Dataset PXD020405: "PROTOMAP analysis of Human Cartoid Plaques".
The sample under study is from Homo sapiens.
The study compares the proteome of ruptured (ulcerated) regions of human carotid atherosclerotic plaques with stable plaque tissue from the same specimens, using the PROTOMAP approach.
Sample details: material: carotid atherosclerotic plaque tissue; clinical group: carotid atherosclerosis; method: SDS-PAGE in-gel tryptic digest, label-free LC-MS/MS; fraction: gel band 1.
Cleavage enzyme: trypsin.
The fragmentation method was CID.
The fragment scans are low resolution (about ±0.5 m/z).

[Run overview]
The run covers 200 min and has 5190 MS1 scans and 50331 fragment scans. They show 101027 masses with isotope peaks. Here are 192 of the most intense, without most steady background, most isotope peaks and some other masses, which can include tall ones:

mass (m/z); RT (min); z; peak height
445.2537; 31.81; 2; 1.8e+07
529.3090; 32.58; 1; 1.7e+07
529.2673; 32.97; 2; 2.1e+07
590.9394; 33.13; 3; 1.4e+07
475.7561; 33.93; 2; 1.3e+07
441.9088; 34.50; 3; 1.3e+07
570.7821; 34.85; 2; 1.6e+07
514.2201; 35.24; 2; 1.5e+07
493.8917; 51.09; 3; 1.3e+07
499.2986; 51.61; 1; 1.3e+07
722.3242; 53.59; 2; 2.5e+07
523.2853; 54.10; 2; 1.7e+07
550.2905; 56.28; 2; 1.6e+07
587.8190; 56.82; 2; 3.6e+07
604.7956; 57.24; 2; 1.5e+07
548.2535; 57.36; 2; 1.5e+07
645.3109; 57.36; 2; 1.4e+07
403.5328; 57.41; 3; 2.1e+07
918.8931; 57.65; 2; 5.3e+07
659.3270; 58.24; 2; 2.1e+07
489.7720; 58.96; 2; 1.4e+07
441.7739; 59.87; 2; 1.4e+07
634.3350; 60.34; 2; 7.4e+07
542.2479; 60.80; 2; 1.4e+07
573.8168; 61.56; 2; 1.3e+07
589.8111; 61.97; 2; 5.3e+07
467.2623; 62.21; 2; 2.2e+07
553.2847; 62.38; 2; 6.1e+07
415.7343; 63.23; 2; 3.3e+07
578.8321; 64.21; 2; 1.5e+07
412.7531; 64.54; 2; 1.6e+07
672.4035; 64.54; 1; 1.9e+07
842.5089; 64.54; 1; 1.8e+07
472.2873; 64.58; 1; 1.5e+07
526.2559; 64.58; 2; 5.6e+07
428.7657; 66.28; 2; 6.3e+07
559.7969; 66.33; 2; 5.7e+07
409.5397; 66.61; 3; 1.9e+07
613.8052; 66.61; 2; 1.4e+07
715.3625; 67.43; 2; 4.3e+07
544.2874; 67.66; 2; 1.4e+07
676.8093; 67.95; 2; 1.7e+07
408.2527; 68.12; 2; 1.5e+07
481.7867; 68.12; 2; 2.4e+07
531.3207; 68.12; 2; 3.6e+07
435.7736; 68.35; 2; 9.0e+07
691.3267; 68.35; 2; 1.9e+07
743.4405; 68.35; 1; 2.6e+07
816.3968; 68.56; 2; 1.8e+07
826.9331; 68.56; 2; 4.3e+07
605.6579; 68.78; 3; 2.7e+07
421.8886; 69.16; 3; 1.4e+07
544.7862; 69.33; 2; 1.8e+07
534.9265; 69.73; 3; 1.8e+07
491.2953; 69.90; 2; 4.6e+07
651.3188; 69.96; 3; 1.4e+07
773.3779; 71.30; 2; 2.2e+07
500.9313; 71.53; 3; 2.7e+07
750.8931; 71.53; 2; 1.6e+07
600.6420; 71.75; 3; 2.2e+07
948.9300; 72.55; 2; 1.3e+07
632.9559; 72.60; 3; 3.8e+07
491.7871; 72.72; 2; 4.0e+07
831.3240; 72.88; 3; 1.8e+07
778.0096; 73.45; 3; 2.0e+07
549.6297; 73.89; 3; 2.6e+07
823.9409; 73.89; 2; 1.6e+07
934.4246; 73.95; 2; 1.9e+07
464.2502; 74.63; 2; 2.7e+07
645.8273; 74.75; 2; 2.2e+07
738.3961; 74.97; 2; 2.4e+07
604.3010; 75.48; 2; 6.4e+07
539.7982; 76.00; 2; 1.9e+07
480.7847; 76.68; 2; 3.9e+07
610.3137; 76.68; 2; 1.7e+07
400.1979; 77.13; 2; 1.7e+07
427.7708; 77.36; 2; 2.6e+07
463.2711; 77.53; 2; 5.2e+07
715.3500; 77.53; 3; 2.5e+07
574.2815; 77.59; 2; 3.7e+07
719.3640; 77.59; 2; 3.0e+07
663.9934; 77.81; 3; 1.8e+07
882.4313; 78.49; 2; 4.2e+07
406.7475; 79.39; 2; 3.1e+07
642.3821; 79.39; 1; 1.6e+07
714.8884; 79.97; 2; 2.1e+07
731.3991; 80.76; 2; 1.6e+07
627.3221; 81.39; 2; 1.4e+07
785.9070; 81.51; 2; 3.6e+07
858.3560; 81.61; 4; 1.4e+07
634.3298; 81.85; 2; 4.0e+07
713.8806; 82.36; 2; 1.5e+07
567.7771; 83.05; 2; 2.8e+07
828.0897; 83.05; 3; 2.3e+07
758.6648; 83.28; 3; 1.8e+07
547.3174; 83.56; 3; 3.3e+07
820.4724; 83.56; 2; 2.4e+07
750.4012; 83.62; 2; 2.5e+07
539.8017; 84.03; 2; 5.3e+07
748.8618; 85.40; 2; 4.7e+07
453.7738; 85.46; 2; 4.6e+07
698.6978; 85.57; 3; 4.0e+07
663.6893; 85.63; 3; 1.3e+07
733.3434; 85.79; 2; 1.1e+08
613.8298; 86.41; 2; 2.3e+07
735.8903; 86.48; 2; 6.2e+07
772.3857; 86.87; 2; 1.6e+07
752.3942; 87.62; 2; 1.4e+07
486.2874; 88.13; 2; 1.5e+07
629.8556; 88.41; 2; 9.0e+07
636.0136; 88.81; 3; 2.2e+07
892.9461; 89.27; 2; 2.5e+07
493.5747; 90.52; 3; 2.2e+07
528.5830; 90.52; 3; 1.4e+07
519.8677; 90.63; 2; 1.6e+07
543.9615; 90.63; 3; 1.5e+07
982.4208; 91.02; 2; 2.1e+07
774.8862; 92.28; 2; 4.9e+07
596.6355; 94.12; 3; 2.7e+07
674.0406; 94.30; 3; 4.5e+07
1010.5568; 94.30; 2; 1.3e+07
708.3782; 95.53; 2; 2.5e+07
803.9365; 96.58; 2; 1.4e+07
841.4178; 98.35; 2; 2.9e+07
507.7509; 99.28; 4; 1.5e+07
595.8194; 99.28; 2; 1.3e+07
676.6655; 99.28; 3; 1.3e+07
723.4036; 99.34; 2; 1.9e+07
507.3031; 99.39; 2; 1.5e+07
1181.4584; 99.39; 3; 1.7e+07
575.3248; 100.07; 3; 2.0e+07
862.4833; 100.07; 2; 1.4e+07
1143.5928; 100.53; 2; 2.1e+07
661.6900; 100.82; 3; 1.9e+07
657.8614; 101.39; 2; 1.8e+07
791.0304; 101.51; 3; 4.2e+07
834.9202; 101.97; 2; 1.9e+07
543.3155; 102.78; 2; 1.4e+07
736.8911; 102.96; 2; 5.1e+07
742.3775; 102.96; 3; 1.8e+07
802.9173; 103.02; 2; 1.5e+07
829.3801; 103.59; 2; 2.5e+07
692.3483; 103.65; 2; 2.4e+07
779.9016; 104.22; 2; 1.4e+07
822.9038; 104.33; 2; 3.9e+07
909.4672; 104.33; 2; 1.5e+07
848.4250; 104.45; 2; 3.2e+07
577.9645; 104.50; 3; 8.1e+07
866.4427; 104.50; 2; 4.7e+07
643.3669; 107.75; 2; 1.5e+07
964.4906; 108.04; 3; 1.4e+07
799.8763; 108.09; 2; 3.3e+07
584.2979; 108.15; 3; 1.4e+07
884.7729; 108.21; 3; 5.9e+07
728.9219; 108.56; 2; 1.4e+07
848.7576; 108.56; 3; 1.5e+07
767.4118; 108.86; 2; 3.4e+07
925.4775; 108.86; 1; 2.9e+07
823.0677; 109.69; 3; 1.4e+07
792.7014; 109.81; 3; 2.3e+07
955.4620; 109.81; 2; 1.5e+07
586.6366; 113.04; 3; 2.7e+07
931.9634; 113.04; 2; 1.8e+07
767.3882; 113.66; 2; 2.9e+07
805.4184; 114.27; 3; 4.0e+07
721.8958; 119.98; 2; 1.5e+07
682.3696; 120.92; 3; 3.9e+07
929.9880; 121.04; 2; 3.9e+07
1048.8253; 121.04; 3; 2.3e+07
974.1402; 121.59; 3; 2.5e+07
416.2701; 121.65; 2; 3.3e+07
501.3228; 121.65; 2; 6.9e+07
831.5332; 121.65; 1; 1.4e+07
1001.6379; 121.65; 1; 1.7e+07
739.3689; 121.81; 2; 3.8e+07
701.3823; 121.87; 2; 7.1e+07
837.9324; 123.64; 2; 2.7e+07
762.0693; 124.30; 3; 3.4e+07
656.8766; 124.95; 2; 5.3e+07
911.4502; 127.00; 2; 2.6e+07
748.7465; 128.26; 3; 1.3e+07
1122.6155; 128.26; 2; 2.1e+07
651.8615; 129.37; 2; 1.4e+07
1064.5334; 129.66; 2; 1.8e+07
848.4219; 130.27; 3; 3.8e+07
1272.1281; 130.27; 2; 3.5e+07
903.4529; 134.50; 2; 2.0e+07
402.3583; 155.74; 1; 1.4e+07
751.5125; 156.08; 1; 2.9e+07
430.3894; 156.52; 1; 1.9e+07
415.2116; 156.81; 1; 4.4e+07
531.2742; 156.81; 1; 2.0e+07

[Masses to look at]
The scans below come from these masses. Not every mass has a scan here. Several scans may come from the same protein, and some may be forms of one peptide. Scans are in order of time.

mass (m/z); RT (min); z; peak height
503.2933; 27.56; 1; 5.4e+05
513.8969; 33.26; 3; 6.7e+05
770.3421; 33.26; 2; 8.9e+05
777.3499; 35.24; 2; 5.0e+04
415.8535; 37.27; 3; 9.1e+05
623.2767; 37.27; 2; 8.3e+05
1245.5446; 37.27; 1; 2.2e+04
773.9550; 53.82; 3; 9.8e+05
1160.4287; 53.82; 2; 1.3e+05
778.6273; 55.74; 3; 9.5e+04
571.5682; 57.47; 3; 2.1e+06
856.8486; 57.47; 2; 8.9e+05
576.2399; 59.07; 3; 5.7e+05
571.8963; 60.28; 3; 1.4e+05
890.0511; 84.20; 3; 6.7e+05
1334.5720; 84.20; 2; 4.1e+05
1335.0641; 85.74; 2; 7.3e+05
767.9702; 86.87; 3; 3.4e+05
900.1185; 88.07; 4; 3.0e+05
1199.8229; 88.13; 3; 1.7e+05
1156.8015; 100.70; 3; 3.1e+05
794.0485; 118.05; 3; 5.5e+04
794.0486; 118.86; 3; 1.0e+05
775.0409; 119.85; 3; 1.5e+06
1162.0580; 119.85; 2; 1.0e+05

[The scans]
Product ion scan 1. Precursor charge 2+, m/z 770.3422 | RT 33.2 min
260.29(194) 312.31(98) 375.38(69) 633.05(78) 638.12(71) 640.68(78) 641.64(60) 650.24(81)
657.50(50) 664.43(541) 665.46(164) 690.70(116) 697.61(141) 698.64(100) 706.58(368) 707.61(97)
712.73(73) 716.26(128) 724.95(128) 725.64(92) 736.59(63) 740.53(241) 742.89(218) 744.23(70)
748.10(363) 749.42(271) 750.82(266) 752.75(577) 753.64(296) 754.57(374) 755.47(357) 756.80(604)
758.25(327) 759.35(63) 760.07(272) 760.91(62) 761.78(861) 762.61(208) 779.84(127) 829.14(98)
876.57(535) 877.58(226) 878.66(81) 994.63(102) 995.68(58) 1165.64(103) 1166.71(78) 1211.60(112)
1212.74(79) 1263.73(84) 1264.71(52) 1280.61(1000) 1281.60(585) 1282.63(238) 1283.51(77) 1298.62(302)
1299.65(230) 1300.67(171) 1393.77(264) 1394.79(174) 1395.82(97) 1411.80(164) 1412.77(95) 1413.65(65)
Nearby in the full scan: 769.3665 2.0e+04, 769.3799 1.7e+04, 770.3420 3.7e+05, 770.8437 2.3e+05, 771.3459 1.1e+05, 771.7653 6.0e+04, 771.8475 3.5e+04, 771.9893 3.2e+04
Fragment matches:
260.29: y2+ +LK
375.38: y3+ +D
664.43: y5+ +C(cam)E
994.63: y8+ +SQD
1211.60: y10+ +GC(cam)
1298.62: y11+ +S
1411.80: y12+ +L
706.58: y12++
876.57: b8+
1165.64: b10+ +C(cam)E
1280.61: b11+ +D
1393.77: b12+ +L
312.31: b3-NH3+
697.61: b12++ or y12-H2O++
761.78: parent-H2O++
665.46: y5+ M+1
877.58: b8+ M+1
995.68: y8+ M+1
1166.71: b10+ M+1
1212.74: y10+ M+1
1281.60: b11+ M+1
1299.65: y11+ M+1
1394.79: b12+ M+1
1412.77: y12+ M+1
Peptide call: KLSGC(cam)SQDC(cam)EDLK
Probability correct: 99%
From: Prolow-density lipoprotein receptor-related protein 1 (LRP1, Q07954)

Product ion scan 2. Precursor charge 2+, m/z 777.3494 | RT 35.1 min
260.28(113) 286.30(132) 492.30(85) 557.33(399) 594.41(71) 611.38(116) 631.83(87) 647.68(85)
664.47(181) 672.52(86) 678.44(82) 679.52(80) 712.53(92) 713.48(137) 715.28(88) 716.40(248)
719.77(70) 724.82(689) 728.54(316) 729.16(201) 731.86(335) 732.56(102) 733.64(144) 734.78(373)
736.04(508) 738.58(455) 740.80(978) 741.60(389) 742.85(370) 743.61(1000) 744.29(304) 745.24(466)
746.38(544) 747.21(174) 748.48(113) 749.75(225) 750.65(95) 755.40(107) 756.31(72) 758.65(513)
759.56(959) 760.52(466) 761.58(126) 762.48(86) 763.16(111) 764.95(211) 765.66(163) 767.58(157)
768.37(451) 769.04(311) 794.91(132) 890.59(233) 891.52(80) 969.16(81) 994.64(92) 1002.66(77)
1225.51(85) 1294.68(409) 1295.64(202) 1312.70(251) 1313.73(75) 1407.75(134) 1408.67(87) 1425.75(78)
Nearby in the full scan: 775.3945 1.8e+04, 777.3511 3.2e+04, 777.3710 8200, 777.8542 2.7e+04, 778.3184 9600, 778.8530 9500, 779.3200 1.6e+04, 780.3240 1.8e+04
Relative to scan 1, this peptide measures about 14.01 Da heavier. Shared peaks include scan 1's y2+, y5+ and y8+. Moved by the same mass: that scan's b8+ to 890.59, b11+ to 1294.68, b12+ to 1407.75, y10+ to 1225.51, y11+ to 1312.70.
Fragment matches:
260.28: y2+ +LK
664.47: y5+ +C(cam)ED
994.64: y8+ +SQD
1225.51: y10+ +GC(pam)
1312.70: y11+ +S
1425.75: y12+ +L
713.48: y12++
890.59: b8+
1294.68: b11+ +C(cam)ED
1407.75: b12+ +L
768.37: parent-H2O++
891.52: b8+ M+1
1295.64: b11+ M+1
1313.73: y11+ M+1
1408.67: b12+ M+1
Peptide call: KLSGC(pam)SQDC(cam)EDLK
Probability correct: 70%
From: Prolow-density lipoprotein receptor-related protein 1 (LRP1, Q07954), if the peptide is right

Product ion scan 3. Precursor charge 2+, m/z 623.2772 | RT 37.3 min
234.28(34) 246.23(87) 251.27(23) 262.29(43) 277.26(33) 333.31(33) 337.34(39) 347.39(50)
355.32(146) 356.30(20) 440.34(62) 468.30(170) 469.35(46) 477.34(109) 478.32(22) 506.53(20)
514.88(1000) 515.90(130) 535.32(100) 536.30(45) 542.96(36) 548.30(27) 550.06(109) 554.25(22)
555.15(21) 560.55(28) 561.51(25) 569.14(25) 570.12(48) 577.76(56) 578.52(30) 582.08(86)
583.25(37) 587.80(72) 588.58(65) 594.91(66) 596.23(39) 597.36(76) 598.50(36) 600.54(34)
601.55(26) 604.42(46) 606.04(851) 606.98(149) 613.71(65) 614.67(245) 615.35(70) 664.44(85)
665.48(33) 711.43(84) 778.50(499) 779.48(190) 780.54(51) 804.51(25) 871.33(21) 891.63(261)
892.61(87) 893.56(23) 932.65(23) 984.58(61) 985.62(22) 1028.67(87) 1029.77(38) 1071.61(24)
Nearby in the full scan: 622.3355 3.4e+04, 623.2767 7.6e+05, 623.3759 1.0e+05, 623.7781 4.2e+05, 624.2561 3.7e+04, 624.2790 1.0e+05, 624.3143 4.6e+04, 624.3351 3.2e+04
Fragment matches:
262.29: y2+ +SR
535.32: y4+ +C(cam)L
664.44: y5+ +E
778.50: y6+ +N
891.63: y7+ +I
1028.67: y8+ +H
514.88: y8++
355.32: b3+ +GC(cam)H
468.30: b4+ +I
711.43: b6+ +NE
871.33: b7+ +C(cam)
984.58: b8+ +L
1071.61: b9+ +S
337.34: b3-H2O+
440.34: a4+
614.67: parent-H2O++
356.30: b3+ M+1
469.35: b4+ M+1
536.30: y4+ M+1
665.48: y5+ M+1
779.48: y6+ M+1
892.61: y7+ M+1
985.62: b8+ M+1
1029.77: y8+ M+1
Peptide call: GC(cam)HINEC(cam)LSR
Probability correct: 99%
From: Prolow-density lipoprotein receptor-related protein 1 (LRP1, Q07954)

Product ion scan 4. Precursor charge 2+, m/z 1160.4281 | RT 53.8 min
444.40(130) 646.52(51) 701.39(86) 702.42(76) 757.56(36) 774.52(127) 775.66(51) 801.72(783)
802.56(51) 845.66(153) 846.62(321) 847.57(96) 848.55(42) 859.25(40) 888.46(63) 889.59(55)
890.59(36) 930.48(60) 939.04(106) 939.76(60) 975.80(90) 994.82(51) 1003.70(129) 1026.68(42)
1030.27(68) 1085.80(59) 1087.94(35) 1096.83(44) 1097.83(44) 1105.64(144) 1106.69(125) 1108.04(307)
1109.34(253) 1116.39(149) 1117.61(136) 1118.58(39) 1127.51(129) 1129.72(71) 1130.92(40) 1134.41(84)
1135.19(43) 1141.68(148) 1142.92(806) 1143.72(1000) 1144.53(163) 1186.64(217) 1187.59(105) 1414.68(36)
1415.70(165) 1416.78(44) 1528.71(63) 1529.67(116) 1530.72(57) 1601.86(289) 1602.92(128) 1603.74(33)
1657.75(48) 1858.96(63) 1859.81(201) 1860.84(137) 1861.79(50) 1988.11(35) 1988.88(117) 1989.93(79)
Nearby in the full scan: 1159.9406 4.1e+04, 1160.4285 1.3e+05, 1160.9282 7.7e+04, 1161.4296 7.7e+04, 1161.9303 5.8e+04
Fragment matches:
646.52: y6+
774.52: y7+ +Q
1026.68: y9+ +HD
1186.64: y10+ +C(cam)
1415.70: y12+ +ND
1601.86: y14+ +GE
801.72: y14++
859.25: y15++ +D
1096.83: y18++ +WEC(cam)
1134.41: b9+
757.56: y7-NH3+
701.39: b5-H2O+
888.46: b7-NH3+
1116.39: b9-H2O+
1414.68: b11-NH3+
1528.71: b12-H2O+
1529.67: b12-NH3+
1657.75: b13-NH3+
444.40: y4+ or b3+
939.04: y16++ or b15++
1003.70: y17++ or b16++
1859.81: y16-NH3+ or b15-NH3+
1988.88: y17-NH3+ or b16-NH3+
775.66: y7+ M+1
1187.59: y10+ M+1
1416.78: y12+ M+1
1530.72: b12-NH3+ M+1
1602.92: y14+ M+1
Peptide call: QWEC(cam)DGENDC(cam)HDQSDEAPK
Probability correct: 99%
From: Prolow-density lipoprotein receptor-related protein 1 (LRP1, Q07954)

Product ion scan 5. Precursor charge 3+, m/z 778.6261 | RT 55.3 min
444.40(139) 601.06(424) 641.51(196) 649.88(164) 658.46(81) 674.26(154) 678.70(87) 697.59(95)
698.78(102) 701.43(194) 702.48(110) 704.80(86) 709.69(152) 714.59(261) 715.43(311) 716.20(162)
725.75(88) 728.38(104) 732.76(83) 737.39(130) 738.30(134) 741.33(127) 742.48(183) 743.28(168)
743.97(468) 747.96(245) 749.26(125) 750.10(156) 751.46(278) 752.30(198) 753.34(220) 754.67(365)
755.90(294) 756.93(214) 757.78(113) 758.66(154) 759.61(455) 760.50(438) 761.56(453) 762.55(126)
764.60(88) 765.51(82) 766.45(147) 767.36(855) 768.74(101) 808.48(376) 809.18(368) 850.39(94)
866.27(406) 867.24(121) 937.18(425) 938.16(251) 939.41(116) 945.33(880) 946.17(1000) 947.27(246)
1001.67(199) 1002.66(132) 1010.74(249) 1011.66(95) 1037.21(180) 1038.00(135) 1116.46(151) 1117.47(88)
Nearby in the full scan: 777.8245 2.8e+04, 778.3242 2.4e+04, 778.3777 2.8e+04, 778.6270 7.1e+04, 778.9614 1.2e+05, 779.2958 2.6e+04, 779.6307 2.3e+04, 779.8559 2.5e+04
Fragment matches:
601.06: y10++
658.46: y11++ +D
715.43: y12++ +N
808.48: y14++ +GE
866.27: y15++ +D
946.17: y16++ or b15++
1010.74: y17++ or b16++
Peptide call: QWEC(cam)DGENDC(pam)HDQSDEAPK
Probability correct: 30%
From: Prolow-density lipoprotein receptor-related protein 1 (LRP1, Q07954), if the peptide is right

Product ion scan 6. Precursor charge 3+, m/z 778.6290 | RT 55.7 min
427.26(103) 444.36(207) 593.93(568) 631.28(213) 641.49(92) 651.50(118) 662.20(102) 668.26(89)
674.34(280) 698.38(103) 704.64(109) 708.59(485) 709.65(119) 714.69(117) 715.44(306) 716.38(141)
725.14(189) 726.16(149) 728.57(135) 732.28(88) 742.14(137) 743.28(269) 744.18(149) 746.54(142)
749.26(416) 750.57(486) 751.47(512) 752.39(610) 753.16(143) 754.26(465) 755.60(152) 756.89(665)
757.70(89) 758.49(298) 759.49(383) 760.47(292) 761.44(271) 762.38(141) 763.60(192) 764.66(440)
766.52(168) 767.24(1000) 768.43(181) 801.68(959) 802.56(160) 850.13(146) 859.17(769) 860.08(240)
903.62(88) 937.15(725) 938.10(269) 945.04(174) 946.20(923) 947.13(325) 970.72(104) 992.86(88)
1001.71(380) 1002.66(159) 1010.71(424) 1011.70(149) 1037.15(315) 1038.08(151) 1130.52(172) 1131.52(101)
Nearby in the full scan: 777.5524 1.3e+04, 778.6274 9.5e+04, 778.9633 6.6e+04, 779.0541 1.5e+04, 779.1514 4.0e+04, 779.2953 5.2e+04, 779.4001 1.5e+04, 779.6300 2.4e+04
Fragment matches:
593.93: y10++
651.50: y11++ +D
708.59: y12++ +N
801.68: y14++ +GE
859.17: y15++ +D
427.26: y4-NH3+ or b3-NH3+
444.36: y4+ or b3+
946.20: y16++ or b15++
1010.71: y17++ or b16++
Peptide call: QWEC(pam)DGENDC(cam)HDQSDEAPK
Probability correct: 40%
From: Prolow-density lipoprotein receptor-related protein 1 (LRP1, Q07954), if the peptide is right

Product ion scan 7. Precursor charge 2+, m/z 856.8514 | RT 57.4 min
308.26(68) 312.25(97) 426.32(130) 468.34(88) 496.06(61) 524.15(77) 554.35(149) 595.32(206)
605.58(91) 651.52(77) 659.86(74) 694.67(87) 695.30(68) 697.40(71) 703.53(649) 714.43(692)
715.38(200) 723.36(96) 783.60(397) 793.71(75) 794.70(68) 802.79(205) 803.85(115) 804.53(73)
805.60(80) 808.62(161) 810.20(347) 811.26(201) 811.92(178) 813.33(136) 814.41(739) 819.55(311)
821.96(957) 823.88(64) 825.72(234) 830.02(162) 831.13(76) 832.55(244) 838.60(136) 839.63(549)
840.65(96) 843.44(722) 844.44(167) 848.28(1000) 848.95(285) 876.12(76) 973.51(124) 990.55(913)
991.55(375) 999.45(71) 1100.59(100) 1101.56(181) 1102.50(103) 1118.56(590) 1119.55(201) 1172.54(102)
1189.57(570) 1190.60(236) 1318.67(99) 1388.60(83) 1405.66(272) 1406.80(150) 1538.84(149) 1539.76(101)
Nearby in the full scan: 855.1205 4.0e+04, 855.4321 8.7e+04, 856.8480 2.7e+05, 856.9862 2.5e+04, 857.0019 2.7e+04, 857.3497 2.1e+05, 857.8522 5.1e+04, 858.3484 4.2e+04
Fragment matches:
312.25: y2+ +HR
426.32: y3+ +N
554.35: y4+ +Q
714.43: y5+ +C(cam)
843.44: y6+ +E
990.55: y7+ +F
1118.56: y8+ +Q
1189.57: y9+ +A
1318.67: y10+ +E
659.86: y10++
1405.66: y11+ +S
703.53: y11++
783.60: y12++ +C(cam)
308.26: b2+ +FC(cam)
524.15: b4+ +SE
595.32: b5+ +A
723.36: b6+ +Q
999.45: b8+ +FE
697.40: y5-NH3+
973.51: y7-NH3+
1100.59: y8-H2O+
1101.56: y8-NH3+
1172.54: y9-NH3+
1388.60: y11-NH3+
695.30: a6+
848.28: parent-H2O++
715.38: y5+ M+1
844.44: y6+ M+1
991.55: y7+ M+1
1102.50: y8-NH3+ M+1
1119.55: y8+ M+1
1190.60: y9+ M+1
1406.80: y11+ M+1
Peptide call: FC(cam)SEAQFEC(cam)QNHR
Probability correct: 99%
From: Prolow-density lipoprotein receptor-related protein 1 (LRP1, Q07954)

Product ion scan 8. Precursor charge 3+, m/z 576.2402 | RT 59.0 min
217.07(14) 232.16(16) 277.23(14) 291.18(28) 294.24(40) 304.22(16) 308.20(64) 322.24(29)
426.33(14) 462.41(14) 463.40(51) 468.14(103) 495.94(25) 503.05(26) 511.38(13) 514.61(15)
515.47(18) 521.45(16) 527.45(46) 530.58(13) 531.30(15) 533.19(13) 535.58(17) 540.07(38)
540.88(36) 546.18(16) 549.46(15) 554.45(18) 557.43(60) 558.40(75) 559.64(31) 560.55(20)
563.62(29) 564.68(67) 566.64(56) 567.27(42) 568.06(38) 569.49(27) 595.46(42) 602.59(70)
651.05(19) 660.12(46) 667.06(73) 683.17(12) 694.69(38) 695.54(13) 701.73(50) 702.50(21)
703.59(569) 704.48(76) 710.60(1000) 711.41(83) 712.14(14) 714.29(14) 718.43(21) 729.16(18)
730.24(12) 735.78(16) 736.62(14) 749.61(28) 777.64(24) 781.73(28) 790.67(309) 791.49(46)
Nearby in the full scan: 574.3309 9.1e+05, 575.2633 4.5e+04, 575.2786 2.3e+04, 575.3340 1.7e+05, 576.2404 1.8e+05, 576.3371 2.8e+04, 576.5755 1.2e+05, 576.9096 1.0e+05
Compared with scan 7, the neutral mass is about 14.01 Da heavier. The peaks in common include that scan's b2+. Shifted by that mass, divided by the ion's charge: scan 7's y11++ to 710.60, y12++ to 790.67.
Fragment matches:
710.60: y11++
790.67: y12++ +C(cam)
308.20: b2+ +FC(cam)
468.14: y11-H2O+++
Peptide call: FC(cam)SEAQFEC(pam)QNHR
Probability correct: 65%
From: Prolow-density lipoprotein receptor-related protein 1 (LRP1, Q07954), if the peptide is right

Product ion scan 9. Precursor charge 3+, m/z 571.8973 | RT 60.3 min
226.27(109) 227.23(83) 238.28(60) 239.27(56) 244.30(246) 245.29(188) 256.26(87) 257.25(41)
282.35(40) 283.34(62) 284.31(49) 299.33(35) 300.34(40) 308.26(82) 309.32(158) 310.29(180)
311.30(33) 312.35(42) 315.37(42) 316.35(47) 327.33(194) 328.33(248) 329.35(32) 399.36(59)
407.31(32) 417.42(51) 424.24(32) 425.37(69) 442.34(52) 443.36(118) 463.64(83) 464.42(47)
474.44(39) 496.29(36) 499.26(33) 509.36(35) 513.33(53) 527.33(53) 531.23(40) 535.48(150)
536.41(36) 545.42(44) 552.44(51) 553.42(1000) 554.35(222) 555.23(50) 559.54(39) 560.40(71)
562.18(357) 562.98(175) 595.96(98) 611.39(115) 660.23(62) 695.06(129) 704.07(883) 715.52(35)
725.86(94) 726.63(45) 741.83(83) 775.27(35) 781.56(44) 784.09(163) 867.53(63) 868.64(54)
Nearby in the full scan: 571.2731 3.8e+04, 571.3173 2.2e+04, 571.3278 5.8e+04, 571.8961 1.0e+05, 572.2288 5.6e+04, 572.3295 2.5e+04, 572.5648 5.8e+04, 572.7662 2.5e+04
Compared with scan 7, this peptide measures about 0.98 Da heavier. Recurring here: scan 7's b2+, y10++ and y12++.
Fragment matches:
560.40: y8++
595.96: y9++ +A
660.23: y10++ +E
704.07: y11++ +S
784.09: y12++ +C(cam)
308.26: b2+ +FC(cam)
Peptide call: FC(cam)SEAQFEC(cam)QN(deam)HR
Probability correct: 70%
Next best: FC(cam)SEAQFEC(cam)Q(deam)NHR (prob. 25%)
From: Prolow-density lipoprotein receptor-related protein 1 (LRP1, Q07954)

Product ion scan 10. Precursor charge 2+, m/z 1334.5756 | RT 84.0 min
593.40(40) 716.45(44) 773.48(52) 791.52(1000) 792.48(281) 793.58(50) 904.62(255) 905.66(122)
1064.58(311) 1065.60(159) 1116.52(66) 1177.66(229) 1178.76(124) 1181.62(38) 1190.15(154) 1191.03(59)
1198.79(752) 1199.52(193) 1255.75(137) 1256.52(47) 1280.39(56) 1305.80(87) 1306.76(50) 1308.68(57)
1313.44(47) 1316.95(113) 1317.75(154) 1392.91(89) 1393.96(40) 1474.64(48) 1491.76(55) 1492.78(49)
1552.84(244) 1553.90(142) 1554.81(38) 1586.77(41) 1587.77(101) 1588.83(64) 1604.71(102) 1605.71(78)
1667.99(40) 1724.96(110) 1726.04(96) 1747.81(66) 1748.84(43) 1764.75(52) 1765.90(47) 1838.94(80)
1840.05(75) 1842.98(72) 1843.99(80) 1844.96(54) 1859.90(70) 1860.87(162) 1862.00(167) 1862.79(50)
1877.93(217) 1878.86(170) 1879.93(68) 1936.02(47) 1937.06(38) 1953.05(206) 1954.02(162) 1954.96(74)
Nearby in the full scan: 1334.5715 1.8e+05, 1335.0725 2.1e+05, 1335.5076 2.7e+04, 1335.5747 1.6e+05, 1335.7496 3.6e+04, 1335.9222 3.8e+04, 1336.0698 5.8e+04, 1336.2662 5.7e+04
Fragment matches:
593.40: y5+
791.52: y7+ +PT
904.62: y8+ +L
1064.58: y9+ +C(cam)
1177.66: y10+ +L
1305.80: y11+ +Q
1392.91: y12+ +S
1552.84: y13+ +C(cam)
1667.99: y14+ +D
1724.96: y15+ +G
1838.94: y16+ +N
1953.05: y17+ +N
1198.79: y21++
1255.75: y22++ +N
716.45: b7+
1116.52: b11+
1491.76: b14+ +C(cam)SQ
1604.71: b15+ +L
1764.75: b16+ +C(cam)
1877.93: b17+ +L
773.48: y7-H2O+
1936.02: y17-NH3+
1474.64: b14-NH3+
1586.77: b15-H2O+
1587.77: b15-NH3+
1747.81: b16-NH3+
1859.90: b17-H2O+
1860.87: b17-NH3+
792.48: y7+ M+1
905.66: y8+ M+1
1065.60: y9+ M+1
1178.76: y10+ M+1
1306.76: y11+ M+1
1393.96: y12+ M+1
1492.78: b14+ M+1
1553.90: y13+ M+1
1588.83: b15-NH3+ M+1
1605.71: b15+ M+1
1726.04: y15+ M+1
1748.84: b16-NH3+ M+1
1765.90: b16+ M+1
1840.05: y16+ M+1
1862.00: b17-NH3+ M+1
1878.86: b17+ M+1
1937.06: y17-NH3+ M+1
1954.02: y17+ M+1
Peptide call: GTNPC(cam)SVNNGDC(cam)SQLC(cam)LPTSETTR
Probability correct: 99%
From: Prolow-density lipoprotein receptor-related protein 1 (LRP1, Q07954)

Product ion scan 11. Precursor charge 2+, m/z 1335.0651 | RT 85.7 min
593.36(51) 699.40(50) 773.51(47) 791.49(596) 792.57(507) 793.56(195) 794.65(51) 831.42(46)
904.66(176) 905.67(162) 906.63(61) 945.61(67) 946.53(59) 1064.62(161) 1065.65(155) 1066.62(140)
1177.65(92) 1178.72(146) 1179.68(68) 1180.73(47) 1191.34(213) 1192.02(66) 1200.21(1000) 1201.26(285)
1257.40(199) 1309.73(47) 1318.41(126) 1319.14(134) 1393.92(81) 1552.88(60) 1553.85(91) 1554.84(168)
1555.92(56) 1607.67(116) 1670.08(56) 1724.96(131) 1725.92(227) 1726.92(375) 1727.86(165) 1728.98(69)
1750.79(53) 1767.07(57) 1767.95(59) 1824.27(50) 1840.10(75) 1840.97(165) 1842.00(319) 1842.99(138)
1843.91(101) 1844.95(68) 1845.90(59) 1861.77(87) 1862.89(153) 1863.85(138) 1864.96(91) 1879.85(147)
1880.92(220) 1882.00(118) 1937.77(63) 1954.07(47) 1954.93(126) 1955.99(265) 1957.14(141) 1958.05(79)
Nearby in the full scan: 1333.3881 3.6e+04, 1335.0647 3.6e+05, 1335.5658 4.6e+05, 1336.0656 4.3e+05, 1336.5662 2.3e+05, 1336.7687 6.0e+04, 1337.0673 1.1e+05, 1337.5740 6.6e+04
Against scan 10, the neutral mass is about 0.98 Da heavier. Shared peaks include scan 10's y5+, y7+, y8+, y9+, y10+, y13+ and y15+.
Fragment matches:
593.36: y5+
791.49: y7+ +PT
904.66: y8+ +L
1064.62: y9+ +C(cam)
1177.65: y10+ +L
1552.88: y13+ +C(cam)SQ
1724.96: y15+ +GD
1840.10: y16+ +N(deam)
1954.07: y17+ +N
945.61: b9+
773.51: y7-H2O+
699.40: b7-NH3+
1861.77: b17-NH3+
Peptide call: GTNPC(cam)SVNN(deam)GDC(cam)SQLC(cam)LPTSETTR
Probability correct: 60%
Next best: GTNPC(cam)SVNNGDC(cam)SQ(deam)LC(cam)LPTSETTR (prob. 10%); GTNPC(cam)SVN(deam)NGDC(cam)SQLC(cam)LPTSETTR (prob. 10%); GTN(deam)PC(cam)SVNNGDC(cam)SQLC(cam)LPTSETTR (prob. 5%)
From: Prolow-density lipoprotein receptor-related protein 1 (LRP1, Q07954)

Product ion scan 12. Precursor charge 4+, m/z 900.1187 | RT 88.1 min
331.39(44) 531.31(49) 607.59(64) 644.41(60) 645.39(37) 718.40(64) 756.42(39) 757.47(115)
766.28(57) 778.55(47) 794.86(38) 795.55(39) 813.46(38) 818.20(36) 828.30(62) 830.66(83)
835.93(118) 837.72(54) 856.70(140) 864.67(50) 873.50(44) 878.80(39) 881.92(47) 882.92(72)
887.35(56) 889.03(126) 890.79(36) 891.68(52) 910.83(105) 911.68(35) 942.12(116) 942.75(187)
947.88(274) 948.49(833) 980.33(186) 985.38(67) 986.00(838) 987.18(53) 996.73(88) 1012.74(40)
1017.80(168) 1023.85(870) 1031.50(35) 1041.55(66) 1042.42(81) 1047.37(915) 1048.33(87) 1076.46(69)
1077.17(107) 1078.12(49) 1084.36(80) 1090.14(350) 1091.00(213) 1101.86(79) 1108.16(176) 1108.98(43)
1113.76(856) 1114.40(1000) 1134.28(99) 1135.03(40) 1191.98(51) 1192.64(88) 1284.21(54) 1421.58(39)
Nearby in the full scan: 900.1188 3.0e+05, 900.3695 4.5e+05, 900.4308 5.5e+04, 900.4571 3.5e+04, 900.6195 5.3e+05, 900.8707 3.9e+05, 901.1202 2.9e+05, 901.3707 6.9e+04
Fragment matches:
778.55: y6+
910.83: y15++
996.73: y17++ +GD
1076.46: y18++ +C(cam)
1134.28: y19++ +D
1284.21: y22++ +GQD
856.70: y22+++
947.88: y24+++ +C(cam)N
1113.76: y29+++
531.31: b5+
644.41: b6+ +L
757.47: b7+ +L
1031.50: b9+ +C(cam)N
873.50: y7-H2O+
1090.14: b20-H2O++ or y28+++
Peptide call: C(cam)VAEALLC(cam)NGQDDC(cam)GDSSDERGC(cam)HINEC(cam)LSR
Probability correct: 99%
From: Prolow-density lipoprotein receptor-related protein 1 (LRP1, Q07954)

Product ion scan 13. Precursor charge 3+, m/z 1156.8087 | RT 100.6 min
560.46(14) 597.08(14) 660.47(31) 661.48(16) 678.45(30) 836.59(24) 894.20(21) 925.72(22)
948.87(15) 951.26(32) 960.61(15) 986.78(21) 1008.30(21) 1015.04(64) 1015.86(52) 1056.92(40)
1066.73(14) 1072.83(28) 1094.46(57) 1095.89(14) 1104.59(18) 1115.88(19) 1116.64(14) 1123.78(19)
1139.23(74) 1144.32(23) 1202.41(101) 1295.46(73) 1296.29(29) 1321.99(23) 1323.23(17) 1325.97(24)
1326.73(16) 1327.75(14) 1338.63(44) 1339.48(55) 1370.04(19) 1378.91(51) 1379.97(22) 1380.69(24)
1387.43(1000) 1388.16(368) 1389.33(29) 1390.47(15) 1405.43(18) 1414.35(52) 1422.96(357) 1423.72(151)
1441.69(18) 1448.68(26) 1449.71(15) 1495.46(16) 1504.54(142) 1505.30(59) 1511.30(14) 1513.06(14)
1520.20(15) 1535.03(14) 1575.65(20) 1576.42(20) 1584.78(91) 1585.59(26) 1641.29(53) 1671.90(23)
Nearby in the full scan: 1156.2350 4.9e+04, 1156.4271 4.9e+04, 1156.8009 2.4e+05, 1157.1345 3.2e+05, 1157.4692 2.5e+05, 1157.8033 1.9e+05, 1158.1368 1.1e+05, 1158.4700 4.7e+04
Fragment matches: none made
Peptide call: no reliable match

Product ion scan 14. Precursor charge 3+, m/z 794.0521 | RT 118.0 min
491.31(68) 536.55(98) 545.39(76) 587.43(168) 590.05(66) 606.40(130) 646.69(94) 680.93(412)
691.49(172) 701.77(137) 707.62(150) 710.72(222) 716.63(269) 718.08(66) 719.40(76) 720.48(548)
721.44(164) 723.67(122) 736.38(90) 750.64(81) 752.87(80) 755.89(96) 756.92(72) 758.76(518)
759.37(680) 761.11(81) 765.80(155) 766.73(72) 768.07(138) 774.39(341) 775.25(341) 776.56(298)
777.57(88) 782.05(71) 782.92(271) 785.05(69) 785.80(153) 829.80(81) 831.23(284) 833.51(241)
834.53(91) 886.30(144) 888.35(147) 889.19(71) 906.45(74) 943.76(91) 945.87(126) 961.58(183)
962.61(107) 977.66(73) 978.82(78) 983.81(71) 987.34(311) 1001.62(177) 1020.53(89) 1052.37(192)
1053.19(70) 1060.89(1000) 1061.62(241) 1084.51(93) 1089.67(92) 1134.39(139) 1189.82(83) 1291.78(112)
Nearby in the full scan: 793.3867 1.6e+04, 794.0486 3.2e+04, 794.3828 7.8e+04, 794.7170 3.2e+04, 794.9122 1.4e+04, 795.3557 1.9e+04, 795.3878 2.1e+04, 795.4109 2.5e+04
Fragment matches:
491.31: y4+
606.40: y5+ +D
720.48: y6+ +N
833.51: y7+ +I
961.58: y8+ +Q
1089.67: y9+ +Q
545.39: y9++
761.11: y13++
829.80: y14++ +H
886.30: y15++ +I
943.76: y16++ +D
987.34: y17++ +S
1060.89: y18++ +F
707.62: y18+++
1134.39: y19++ +F
723.67: b6+
590.05: b10++
1291.78: b11+ +I
646.69: b11++
710.72: b12++ +Q
774.39: b13++ +Q
831.23: b14++ +I
888.35: b15++ +N
945.87: b16++ +D
721.44: y6+ M+1
834.53: y7+ M+1
962.61: y8+ M+1
Peptide call: IFFSDIHFGNIQQINDD(cam)GSR
Probability correct: 60%
Next best: IFFSDIHFGNIQQIND(cam)DGSR (prob. 10%)
From: Prolow-density lipoprotein receptor-related protein 1 (LRP1, Q07954), if the peptide is right

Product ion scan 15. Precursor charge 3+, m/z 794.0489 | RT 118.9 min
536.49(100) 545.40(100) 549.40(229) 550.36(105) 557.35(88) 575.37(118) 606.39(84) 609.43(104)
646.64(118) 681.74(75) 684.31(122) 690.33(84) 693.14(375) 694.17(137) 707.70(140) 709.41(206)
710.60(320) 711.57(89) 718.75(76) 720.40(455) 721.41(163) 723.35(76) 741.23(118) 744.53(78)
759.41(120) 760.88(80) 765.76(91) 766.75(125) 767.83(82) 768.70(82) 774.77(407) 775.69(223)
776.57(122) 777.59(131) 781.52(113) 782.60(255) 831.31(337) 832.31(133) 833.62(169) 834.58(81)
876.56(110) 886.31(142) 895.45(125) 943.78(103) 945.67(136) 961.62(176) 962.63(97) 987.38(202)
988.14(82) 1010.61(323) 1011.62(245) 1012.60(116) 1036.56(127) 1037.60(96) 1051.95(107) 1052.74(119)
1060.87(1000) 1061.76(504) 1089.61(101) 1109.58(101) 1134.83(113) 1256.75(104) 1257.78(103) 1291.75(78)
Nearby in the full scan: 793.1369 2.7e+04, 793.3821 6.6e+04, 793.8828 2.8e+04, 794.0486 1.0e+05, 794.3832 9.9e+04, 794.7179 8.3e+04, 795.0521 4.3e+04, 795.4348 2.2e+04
Fragment matches:
606.39: y5+
720.40: y6+ +N
833.62: y7+ +I
961.62: y8+ +Q
1089.61: y9+ +Q
760.88: y13++
886.31: y15++ +IH
943.78: y16++ +D
987.38: y17++ +S
1060.87: y18++ +F
723.35: b6+
1291.75: b11+
646.64: b11++
710.60: b12++ +Q
774.77: b13++ +Q
831.31: b14++ +I
945.67: b16++ +ND
721.41: y6+ M+1
834.58: y7+ M+1
962.63: y8+ M+1
Peptide call: IFFSDIHFGNIQQINDD(cam)GSR
Probability correct: 45%
Next best: IFFSDIHFGNIQQIND(cam)DGSR (prob. 25%)
From: Prolow-density lipoprotein receptor-related protein 1 (LRP1, Q07954), if the peptide is right

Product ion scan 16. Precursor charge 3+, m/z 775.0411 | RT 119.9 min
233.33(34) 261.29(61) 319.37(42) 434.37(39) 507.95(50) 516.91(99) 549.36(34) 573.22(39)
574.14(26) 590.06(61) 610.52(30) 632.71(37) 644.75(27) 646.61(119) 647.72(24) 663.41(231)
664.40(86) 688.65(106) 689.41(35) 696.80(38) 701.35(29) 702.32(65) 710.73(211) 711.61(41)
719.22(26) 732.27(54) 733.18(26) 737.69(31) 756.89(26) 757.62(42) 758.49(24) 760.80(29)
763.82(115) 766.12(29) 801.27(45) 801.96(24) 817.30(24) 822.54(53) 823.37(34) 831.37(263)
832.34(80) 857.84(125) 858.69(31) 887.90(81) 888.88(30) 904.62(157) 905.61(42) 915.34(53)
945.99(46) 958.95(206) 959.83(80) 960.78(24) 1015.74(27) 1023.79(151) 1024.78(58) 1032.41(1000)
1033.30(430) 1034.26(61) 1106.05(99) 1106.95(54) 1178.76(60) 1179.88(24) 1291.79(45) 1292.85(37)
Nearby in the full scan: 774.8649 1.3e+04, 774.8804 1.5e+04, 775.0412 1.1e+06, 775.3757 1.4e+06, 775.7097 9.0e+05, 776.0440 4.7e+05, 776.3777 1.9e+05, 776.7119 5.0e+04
Fragment matches:
319.37: y3+ +GSR
434.37: y4+ +D
549.36: y5+ +D
663.41: y6+ +N
904.62: y8+ +QI
516.91: y9++ +Q
801.27: y14++
857.84: y15++ +I
915.34: y16++ +D
958.95: y17++ +S
688.65: y18+++ +F
261.29: b2+ +IF
1178.76: b10+
590.06: b10++
1291.79: b11+ +I
646.61: b11++
710.73: b12++ +Q
831.37: b14++ +QI
887.90: b15++ +N
233.33: a2+
1032.41: y9+ or y18++
664.40: y6+ M+1
905.61: y8+ M+1
1179.88: b10+ M+1
1292.85: b11+ M+1
Peptide call: IFFSDIHFGNIQQINDDGSR
Probability correct: 99%
From: Prolow-density lipoprotein receptor-related protein 1 (LRP1, Q07954)

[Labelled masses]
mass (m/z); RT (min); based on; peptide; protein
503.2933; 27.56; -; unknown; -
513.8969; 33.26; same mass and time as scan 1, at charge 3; KLSGC(cam)SQDC(cam)EDLK; LRP1
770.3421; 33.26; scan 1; KLSGC(cam)SQDC(cam)EDLK; LRP1
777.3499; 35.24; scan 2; KLSGC(pam)SQDC(cam)EDLK (uncertain); LRP1, if the peptide is right
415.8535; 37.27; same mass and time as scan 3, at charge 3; GC(cam)HINEC(cam)LSR; LRP1
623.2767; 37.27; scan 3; GC(cam)HINEC(cam)LSR; LRP1
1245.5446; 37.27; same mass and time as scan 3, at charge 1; GC(cam)HINEC(cam)LSR; LRP1
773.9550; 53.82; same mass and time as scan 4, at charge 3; QWEC(cam)DGENDC(cam)HDQSDEAPK; LRP1
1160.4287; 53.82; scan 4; QWEC(cam)DGENDC(cam)HDQSDEAPK; LRP1
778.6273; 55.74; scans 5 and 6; QWEC(pam)DGENDC(cam)HDQSDEAPK (only a guess); LRP1, if the peptide is right
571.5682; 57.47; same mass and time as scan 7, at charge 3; FC(cam)SEAQFEC(cam)QNHR; LRP1
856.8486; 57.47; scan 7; FC(cam)SEAQFEC(cam)QNHR; LRP1
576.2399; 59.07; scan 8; FC(cam)SEAQFEC(pam)QNHR (uncertain); LRP1, if the peptide is right
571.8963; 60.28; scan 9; FC(cam)SEAQFEC(cam)QN(deam)HR (site uncertain); LRP1
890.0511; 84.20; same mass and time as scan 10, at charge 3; GTNPC(cam)SVNNGDC(cam)SQLC(cam)LPTSETTR; LRP1
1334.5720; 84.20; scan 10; GTNPC(cam)SVNNGDC(cam)SQLC(cam)LPTSETTR; LRP1
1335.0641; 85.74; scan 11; GTNPC(cam)SVNN(deam)GDC(cam)SQLC(cam)LPTSETTR (site uncertain); LRP1
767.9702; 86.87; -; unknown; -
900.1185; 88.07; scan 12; C(cam)VAEALLC(cam)NGQDDC(cam)GDSSDERGC(cam)HINEC(cam)LSR; LRP1
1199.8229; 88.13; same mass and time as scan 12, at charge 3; C(cam)VAEALLC(cam)NGQDDC(cam)GDSSDERGC(cam)HINEC(cam)LSR; LRP1
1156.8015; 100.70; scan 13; unknown; -
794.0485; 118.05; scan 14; IFFSDIHFGNIQQINDD(cam)GSR (uncertain); LRP1, if the peptide is right
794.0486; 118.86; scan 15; IFFSDIHFGNIQQINDD(cam)GSR (only a guess); LRP1, if the peptide is right
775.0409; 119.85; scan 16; IFFSDIHFGNIQQINDDGSR; LRP1
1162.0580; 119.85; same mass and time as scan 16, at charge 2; IFFSDIHFGNIQQINDDGSR; LRP1

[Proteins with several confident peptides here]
- Scans 1, 3, 4, 7, 9, 10, 11, 12 and 16: 7 peptides of Prolow-density lipoprotein receptor-related protein 1 (LRP1, Q07954). These scans cover residues 1846-1869, 2255-2274, 2733-2745, 2875-2893 and 2917-2960 of its 4544 residues. Scans 2, 5, 6, 8, 14 and 15 may belong here too.